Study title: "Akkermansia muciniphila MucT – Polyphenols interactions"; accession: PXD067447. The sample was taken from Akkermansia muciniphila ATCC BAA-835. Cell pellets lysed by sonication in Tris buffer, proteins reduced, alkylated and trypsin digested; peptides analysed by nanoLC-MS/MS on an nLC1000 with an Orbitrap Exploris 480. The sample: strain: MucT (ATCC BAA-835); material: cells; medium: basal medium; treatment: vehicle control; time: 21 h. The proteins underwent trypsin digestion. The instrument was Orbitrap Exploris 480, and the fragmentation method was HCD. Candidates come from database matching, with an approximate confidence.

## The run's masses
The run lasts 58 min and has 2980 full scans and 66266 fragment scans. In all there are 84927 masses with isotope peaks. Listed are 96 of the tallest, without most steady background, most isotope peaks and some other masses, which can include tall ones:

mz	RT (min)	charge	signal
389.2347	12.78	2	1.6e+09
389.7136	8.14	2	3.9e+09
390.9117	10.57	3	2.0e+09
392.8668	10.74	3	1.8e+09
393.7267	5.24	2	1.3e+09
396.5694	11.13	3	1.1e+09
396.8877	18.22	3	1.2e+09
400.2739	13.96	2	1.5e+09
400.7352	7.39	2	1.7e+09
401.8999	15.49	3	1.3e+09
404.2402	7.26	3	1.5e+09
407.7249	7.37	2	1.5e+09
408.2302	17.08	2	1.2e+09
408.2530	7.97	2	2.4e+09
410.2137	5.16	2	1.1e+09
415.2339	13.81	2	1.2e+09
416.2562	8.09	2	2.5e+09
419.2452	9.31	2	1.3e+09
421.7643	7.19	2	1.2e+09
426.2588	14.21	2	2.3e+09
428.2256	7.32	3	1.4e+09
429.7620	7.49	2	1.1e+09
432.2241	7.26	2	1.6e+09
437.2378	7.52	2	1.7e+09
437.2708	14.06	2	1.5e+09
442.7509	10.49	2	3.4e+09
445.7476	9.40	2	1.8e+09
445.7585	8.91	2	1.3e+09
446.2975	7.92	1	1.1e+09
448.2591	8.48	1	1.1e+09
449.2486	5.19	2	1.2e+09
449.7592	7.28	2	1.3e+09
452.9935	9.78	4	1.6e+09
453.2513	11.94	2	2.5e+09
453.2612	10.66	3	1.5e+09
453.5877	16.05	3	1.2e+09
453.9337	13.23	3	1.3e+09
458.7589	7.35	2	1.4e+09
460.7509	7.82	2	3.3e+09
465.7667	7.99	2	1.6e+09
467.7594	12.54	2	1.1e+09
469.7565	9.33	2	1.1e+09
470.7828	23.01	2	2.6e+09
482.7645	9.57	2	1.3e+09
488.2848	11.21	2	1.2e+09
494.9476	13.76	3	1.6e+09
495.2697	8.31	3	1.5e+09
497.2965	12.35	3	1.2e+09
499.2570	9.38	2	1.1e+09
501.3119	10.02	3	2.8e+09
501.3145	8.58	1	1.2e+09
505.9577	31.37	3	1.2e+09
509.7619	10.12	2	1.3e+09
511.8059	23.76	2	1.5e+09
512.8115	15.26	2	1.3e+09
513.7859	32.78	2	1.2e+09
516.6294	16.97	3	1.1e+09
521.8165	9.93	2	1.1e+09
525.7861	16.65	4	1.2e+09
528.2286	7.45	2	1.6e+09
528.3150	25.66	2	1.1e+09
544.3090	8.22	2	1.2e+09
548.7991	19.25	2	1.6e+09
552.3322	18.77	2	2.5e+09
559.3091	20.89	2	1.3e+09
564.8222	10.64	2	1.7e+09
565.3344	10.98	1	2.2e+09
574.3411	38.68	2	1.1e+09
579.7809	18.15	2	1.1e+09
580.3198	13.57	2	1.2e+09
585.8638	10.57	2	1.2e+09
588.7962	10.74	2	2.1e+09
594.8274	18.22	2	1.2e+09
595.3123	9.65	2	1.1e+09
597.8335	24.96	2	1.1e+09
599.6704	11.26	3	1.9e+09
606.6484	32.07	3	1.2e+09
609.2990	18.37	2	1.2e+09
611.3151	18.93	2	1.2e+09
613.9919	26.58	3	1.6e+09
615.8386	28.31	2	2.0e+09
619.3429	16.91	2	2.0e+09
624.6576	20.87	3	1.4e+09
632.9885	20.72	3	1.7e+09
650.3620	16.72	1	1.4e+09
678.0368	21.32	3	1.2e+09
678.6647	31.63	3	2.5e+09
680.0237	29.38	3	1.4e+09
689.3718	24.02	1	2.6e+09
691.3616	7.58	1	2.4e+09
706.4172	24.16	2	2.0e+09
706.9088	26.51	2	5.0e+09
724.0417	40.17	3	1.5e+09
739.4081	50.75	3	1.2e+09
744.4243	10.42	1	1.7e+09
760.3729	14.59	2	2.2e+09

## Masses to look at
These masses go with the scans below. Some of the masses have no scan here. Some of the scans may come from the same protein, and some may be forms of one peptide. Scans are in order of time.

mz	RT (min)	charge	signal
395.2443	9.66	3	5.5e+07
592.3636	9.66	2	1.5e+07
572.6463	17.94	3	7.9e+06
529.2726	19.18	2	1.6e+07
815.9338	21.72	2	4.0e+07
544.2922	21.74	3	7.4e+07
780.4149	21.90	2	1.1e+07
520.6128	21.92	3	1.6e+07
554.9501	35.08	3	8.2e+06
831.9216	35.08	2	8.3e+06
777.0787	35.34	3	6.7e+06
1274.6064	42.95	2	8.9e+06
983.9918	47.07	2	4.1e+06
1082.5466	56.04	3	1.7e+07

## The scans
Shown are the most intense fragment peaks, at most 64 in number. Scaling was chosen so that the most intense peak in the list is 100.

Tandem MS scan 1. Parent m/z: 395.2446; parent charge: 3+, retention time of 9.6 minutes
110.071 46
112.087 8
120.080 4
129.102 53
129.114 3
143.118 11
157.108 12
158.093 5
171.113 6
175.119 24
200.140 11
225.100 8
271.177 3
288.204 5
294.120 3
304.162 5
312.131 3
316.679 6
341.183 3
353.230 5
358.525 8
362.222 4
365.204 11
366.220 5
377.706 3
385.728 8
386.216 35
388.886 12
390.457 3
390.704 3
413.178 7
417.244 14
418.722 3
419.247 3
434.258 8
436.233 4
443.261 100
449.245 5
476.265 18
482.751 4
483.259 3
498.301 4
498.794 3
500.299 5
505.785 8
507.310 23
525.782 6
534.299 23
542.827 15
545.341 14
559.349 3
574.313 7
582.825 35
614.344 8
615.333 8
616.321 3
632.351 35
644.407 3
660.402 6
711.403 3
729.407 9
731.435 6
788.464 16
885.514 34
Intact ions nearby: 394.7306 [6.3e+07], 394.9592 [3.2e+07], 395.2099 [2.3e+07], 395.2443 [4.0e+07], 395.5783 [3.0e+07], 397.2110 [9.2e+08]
Putative peptide: VAKPGSVKLER, 0.99
Peaks accounted for: 112.087: imm(R-17), 129.114: imm(R), 143.118: a2, 157.108: y1-18, 158.093: y1-17, 171.113: b2, 175.119: y1, 200.140: int(AK), 304.162: y2, 341.183: int(PGSV), 362.222: y10(3+), 366.220: y6(2+), 385.728: y7-18(2+), 386.216: y7-17(2+), 417.244: y3, 434.258: y8-18(2+), 443.261: y8(2+), 498.301: y9-18(2+), 498.794: y9-17(2+), 507.310: y9(2+), 542.827: y10(2+), 545.341: y4, 644.407: y5, 731.435: y6, 788.464: y7, 885.514: y8

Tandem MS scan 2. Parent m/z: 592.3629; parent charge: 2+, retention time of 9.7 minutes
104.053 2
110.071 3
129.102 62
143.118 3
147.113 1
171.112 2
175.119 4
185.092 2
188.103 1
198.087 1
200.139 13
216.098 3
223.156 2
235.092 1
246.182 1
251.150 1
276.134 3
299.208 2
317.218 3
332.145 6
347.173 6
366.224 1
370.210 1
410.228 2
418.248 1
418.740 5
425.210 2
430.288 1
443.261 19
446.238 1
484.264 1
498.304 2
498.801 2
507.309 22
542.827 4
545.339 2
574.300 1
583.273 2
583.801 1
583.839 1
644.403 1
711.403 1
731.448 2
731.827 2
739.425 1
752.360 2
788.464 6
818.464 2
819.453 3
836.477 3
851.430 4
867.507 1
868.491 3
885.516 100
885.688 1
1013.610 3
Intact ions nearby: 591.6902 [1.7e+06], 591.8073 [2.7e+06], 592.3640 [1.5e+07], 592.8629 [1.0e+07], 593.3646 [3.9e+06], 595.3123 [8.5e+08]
The same neutral mass as scan 1, at another charge and at about the same time. Shared peaks include that scan's y5, y6, y6(2+), y7, y8, y8(2+), y9(2+) and y10(2+).
Putative peptide: VAKPGSVKLER, 0.99
Peaks accounted for: 143.118: a2, 171.112: b2, 175.119: y1, 200.139: int(AK), 299.208: b3, 366.224: y6(2+), 370.210: int(KPGS), 443.261: y8(2+), 498.304: y9-18(2+), 507.309: y9(2+), 542.827: y10(2+), 545.339: y4, 644.403: y5, 731.448: y6, 788.464: y7, 867.507: y8-18, 868.491: y8-17, 885.516: y8, 1013.610: y9

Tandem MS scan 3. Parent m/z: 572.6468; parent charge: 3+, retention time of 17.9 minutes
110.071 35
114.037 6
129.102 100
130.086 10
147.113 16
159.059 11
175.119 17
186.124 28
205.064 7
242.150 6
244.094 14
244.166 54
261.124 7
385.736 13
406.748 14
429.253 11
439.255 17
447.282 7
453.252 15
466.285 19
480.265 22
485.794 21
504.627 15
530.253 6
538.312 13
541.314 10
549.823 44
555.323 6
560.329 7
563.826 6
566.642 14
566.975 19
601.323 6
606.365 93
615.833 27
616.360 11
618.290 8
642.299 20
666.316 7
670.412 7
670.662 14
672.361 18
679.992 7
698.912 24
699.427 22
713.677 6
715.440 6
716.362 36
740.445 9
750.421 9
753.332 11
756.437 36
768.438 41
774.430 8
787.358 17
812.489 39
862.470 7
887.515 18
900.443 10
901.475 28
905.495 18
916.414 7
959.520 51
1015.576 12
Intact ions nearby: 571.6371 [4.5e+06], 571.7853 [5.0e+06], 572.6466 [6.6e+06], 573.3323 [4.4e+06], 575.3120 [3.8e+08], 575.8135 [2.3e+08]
Putative peptide: CTDGKLQLSPIAGTRR, 0.99
Peaks accounted for: 175.119: y1, 205.064: b2, 242.150: int(IAG), 385.736: y7(2+), 429.253: y8(2+), 466.285: y13(3+), 485.794: y9(2+), 504.627: y14(3+), 538.312: y15(3+), 541.314: y10-17(2+), 549.823: y10(2+), 560.329: y5, 566.642: parent-18(3+), 566.975: parent-17(3+), 606.365: y11(2+), 618.290: b6, 670.412: y12(2+), 756.437: y14(2+)

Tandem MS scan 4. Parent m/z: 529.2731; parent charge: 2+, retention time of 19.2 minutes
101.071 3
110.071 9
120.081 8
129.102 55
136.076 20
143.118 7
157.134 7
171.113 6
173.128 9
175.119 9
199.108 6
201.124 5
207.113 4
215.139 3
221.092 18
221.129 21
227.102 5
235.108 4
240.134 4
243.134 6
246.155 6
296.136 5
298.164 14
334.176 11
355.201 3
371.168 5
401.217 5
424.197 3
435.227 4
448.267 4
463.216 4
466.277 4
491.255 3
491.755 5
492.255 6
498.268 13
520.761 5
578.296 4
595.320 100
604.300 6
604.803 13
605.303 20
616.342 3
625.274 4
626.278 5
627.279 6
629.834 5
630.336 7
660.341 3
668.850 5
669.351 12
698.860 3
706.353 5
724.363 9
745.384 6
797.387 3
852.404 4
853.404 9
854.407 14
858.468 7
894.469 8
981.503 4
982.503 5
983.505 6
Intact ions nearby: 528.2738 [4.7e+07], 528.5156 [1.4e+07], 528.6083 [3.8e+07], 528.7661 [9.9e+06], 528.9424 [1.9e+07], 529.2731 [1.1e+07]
Putative peptide: YGLEPPPRE, 0.99
Peaks accounted for: 136.076: imm(Y), 221.092: b2, 298.164: y5(2+), 334.176: b3, 401.217: y3, 435.227: a4, 448.267: int(PPPR), 463.216: b4, 498.268: y4, 520.761: parent-17(2+), 578.296: y5-17, 595.320: y5, 706.353: y6-18, 724.363: y6, 894.469: y8

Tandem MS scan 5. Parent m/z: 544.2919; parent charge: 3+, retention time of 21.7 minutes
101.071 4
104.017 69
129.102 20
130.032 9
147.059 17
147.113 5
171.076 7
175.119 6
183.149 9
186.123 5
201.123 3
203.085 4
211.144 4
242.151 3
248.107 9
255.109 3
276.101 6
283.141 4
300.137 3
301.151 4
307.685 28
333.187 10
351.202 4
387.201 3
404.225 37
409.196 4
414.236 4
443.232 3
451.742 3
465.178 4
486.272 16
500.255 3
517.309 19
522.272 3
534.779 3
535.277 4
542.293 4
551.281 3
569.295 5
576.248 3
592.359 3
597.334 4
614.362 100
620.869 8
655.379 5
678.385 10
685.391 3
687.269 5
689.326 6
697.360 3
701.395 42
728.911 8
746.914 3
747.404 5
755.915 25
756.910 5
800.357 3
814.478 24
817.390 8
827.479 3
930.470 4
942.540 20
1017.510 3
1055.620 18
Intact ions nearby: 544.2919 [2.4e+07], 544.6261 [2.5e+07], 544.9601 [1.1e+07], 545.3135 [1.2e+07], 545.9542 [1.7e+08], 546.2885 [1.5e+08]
Putative peptide: C(pam)TDGKLQLSPIAGTR, 0.90
Peaks accounted for: 101.071: imm(Q), 147.059: a1, 175.119: y1, 183.149: int(PI-28), 186.123: int(GK), 201.123: int(LS), 211.144: int(PI), 242.151: int(LQ), 248.107: a2, 276.101: b2, 301.151: int(DGK), 307.685: y6(2+), 333.187: y3, 351.202: y7(2+), 387.201: y4-17, 404.225: y4, 409.196: b7(2+), 414.236: int(DGKL), 486.272: y14(3+), 500.255: b9-18(2+), 517.309: y5, 576.248: b5, 592.359: y11(2+), 597.334: y6-17, 614.362: y6, 620.869: y12(2+), 678.385: y13(2+), 689.326: b6, 701.395: y7, 728.911: y14(2+), 800.357: b7-17, 814.478: y8, 817.390: b7, 930.470: b8, 942.540: y9, 1017.510: b9, 1055.620: y10

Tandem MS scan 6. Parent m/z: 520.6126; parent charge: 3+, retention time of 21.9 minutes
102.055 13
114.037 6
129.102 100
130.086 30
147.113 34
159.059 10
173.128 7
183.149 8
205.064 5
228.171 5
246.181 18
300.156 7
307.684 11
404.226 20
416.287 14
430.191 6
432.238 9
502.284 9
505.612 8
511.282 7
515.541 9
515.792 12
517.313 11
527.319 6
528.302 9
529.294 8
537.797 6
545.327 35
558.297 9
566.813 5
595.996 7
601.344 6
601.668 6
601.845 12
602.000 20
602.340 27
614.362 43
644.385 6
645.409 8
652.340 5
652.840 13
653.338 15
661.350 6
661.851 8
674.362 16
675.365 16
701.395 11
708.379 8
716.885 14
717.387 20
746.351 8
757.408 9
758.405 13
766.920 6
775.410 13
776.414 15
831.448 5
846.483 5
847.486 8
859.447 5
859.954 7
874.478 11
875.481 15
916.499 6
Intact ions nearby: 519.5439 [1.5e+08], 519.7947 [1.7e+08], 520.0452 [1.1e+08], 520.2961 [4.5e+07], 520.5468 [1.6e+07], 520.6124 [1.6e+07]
Compared with scan 5, this peptide measures about 71.04 Da lighter. Shared peaks include scan 5's y4, y5, y6, y6(2+) and y7. Moved by the same mass: that scan's b2 to 205.064, b7 to 746.351.
Putative peptide: CTDGKLQLSPIAGTR, 0.90
Peaks accounted for: 205.064: b2, 307.684: y6(2+), 404.226: y4, 517.313: y5, 614.362: y6, 701.395: y7, 746.351: b7
Likely co-fragmented peptide: QRFLETVKEGDKVEGIVK/4 at m/z 519.54, with 147.113: y1, 246.181: y2, 416.287: y4, 432.238: b3, 545.327: y5, 674.362: b5, 775.410: b6, 874.478: b7

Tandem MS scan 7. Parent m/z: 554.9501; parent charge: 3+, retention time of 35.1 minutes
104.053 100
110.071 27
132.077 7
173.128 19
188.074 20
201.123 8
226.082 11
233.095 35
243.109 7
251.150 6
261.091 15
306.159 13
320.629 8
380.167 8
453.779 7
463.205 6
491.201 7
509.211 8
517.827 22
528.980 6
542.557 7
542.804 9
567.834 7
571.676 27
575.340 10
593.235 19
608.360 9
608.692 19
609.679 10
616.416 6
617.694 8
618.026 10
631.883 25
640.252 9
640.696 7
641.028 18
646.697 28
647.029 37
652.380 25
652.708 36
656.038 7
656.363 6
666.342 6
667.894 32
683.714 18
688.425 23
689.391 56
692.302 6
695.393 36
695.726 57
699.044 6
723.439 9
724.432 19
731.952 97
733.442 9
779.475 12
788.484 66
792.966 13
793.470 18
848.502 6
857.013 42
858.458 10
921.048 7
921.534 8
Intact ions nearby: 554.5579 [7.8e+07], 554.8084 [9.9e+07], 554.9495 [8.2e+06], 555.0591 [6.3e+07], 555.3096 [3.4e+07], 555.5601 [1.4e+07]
Putative peptide: SLMQRLELVGDDMR, 0.90
Peaks accounted for: 104.053: imm(M), 173.128: a2, 201.123: b2, 306.159: y2, 593.235: y5, 666.342: y11(2+), 692.302: y6, 858.458: b7

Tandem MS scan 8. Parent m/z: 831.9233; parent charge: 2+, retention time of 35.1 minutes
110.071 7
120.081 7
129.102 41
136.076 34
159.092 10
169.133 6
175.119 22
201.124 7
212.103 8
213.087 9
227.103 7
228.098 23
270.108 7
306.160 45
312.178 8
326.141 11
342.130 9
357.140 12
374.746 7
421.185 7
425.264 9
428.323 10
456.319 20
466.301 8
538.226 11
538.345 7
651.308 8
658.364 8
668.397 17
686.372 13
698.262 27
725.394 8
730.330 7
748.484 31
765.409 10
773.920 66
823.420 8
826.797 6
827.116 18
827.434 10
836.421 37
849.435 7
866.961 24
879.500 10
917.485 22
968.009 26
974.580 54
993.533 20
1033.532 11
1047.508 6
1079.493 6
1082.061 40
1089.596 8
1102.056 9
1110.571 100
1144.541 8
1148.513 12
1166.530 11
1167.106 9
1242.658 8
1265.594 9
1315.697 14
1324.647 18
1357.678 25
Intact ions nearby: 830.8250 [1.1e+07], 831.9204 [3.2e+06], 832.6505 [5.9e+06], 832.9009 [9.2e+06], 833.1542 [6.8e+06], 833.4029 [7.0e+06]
Putative peptide: SLMQRLELVGDDMR, 0.90
Peaks accounted for: 175.119: y1, 201.124: b2, 306.160: y2, 421.185: y3, 1047.508: y9, 1242.658: b11, 1357.678: b12
Likely co-fragmented peptide: KLDETVYDDSVLDYPGDSPEDPEPLLIHR/4 at m/z 832.65, with 312.178: y2, 425.264: y3, 538.345: y4, 686.372: b6, 748.484: y6, 849.435: b7, 974.580: y8, 1079.493: b9, 1265.594: b11, 1315.697: y11

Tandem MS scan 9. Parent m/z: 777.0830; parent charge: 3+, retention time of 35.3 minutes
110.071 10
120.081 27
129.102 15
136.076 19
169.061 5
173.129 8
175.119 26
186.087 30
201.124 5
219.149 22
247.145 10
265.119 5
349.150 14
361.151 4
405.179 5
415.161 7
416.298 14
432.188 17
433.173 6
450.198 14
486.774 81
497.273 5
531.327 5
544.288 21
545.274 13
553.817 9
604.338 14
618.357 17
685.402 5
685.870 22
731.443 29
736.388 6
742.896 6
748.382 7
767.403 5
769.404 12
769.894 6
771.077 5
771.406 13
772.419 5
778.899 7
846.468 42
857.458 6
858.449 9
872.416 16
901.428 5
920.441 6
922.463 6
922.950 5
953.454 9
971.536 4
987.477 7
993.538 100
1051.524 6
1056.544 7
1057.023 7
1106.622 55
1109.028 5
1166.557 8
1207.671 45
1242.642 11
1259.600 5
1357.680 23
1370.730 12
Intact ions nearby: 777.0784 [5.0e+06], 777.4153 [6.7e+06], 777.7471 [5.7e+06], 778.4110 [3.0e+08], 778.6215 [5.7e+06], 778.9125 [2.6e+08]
Against scan 8, this peptide measures about 666.40 Da heavier. Recurring here: that scan's b2, b11, b12 and y1.
Putative peptide: SLMQRLELVGDDMRQAPITR, 0.90
Peaks accounted for: 173.129: a2, 175.119: y1, 201.124: b2, 486.774: y8(2+), 544.288: y9(2+), 685.402: y6, 736.388: y13(2+), 771.077: parent-18(3+), 771.406: parent-17(3+), 857.458: y15(2+), 858.449: b7, 922.463: b16(2+), 971.536: b8, 1056.544: y18-17(2+), 1242.642: b11, 1357.680: b12

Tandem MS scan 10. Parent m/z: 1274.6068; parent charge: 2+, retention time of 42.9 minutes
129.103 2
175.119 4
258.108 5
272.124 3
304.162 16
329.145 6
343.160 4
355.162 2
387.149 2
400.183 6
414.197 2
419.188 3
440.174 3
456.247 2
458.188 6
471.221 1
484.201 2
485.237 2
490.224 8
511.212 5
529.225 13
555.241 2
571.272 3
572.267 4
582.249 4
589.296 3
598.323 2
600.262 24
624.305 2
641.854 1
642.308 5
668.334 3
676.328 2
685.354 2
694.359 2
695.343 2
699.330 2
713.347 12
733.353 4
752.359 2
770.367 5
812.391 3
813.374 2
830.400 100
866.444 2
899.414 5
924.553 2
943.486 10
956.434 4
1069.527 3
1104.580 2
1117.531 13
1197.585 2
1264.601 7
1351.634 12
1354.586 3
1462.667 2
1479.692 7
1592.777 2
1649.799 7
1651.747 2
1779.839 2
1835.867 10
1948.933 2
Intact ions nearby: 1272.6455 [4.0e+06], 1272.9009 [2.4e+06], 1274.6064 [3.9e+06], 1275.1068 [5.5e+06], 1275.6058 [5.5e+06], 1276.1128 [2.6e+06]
Putative peptide: GDVEQAAGEYLIRDHGKEEFER, 0.60
Peaks accounted for: 175.119: y1, 272.124: b3, 304.162: y2, 511.212: b5-18, 529.225: b5, 572.267: a6, 582.249: b6-18, 600.262: b6

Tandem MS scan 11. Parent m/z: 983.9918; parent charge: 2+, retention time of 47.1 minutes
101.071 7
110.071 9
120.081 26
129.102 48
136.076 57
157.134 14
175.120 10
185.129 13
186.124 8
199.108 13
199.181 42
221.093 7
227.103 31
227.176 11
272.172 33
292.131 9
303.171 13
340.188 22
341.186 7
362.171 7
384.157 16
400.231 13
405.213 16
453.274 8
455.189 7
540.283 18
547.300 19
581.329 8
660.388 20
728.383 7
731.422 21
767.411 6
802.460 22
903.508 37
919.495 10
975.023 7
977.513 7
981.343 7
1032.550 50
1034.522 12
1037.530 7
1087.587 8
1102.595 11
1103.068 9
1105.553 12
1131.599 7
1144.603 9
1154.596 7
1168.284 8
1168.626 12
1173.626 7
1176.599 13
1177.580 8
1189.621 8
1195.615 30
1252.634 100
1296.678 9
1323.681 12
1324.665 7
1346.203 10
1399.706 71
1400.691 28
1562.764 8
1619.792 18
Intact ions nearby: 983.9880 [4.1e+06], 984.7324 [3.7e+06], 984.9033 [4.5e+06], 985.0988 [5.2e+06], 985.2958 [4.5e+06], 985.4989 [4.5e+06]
Putative peptide: ALYGYFGYETAALFQPR, 0.99
Peaks accounted for: 101.071: imm(Q), 120.081: imm(F), 136.076: imm(Y), 157.134: a2, 175.120: y1, 185.129: b2, 221.093: int(YG), 272.172: y2, 384.157: int(YGY), 400.231: y3, 405.213: b4, 547.300: y4, 660.388: y5, 731.422: y6, 802.460: y7, 903.508: y8, 1032.550: y9, 1195.615: y10, 1252.634: y11, 1399.706: y12, 1562.764: y13, 1619.792: y14

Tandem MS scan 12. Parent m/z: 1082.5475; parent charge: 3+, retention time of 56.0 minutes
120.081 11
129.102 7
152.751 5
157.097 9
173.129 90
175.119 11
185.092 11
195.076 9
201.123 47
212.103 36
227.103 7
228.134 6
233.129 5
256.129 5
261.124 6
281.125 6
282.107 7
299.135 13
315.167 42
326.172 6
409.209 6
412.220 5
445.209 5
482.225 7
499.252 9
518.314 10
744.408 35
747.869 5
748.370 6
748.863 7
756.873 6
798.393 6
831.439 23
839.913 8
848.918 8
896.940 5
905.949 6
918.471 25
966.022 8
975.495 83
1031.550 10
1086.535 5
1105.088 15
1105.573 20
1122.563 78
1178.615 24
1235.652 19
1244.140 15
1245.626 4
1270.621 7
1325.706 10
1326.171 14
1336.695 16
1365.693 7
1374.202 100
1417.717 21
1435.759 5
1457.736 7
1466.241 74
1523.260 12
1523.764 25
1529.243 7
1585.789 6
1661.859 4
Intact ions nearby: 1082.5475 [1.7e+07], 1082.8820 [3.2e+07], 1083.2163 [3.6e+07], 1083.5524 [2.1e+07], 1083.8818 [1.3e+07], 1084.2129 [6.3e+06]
Putative peptide: SINPSPYMFFMRLPEVTLFGSSPELMVR, 0.99
Peaks accounted for: 120.081: imm(F), 157.097: int(PS-28), 173.129: a2, 175.119: y1, 185.092: int(PS), 201.123: b2, 212.103: int(NP), 227.103: int(PE), 228.134: int(IN), 233.129: int(PY-28), 261.124: int(PY), 281.125: int(NPS-18), 299.135: int(NPS), 315.167: b3, 326.172: int(PEV), 412.220: b4, 445.209: int(PSPY), 482.225: b5-17, 499.252: b5, 518.314: y4, 744.408: y6, 831.439: y7, 896.940: b15-18(2+), 918.471: y8, 966.022: y17(2+), 975.495: y9, 1031.550: y18(2+), 1105.088: y19(2+), 1122.563: y10, 1178.615: y20(2+), 1235.652: y11, 1244.140: y21(2+), 1336.695: y12, 1365.693: y23-17(2+), 1374.202: y23(2+), 1417.717: y24(2+), 1435.759: y13, 1457.736: y25-17(2+), 1466.241: y25(2+), 1523.260: y26(2+), 1523.764: y26(2+) 13C, 1661.859: y15

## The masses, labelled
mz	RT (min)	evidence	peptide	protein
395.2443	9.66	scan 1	VAKPGSVKLER	Anthranilate synthase (B2ULG5)
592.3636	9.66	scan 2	VAKPGSVKLER	Anthranilate synthase (B2ULG5)
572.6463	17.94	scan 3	CTDGKLQLSPIAGTRR	Anthranilate synthase (B2ULG5)
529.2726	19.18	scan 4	YGLEPPPRE	pepT
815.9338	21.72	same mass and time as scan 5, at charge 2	C(pam)TDGKLQLSPIAGTR	Anthranilate synthase (B2ULG5)
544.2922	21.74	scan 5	C(pam)TDGKLQLSPIAGTR	Anthranilate synthase (B2ULG5)
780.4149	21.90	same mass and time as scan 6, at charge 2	CTDGKLQLSPIAGTR	Anthranilate synthase (B2ULG5)
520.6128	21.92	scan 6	CTDGKLQLSPIAGTR	Anthranilate synthase (B2ULG5)
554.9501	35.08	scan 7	SLMQRLELVGDDMR	Anthranilate synthase (B2ULG5)
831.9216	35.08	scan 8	SLMQRLELVGDDMR	Anthranilate synthase (B2ULG5)
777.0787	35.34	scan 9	SLMQRLELVGDDMRQAPITR	Anthranilate synthase (B2ULG5)
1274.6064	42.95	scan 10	GDVEQAAGEYLIRDHGKEEFER (uncertain)	a variant or close relative of pepT, if the peptide is right
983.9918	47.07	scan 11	ALYGYFGYETAALFQPR	Anthranilate synthase (B2ULG5)
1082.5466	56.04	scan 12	SINPSPYMFFMRLPEVTLFGSSPELMVR	Anthranilate synthase (B2ULG5)

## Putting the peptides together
- Scans 1, 2, 3, 5, 6, 7, 8, 9, 11 and 12: 7 peptides of Anthranilate synthase (Amuc_1531, B2ULG5). These scans cover residues 91-127, 235-278 and 317-327 of its 463 residues.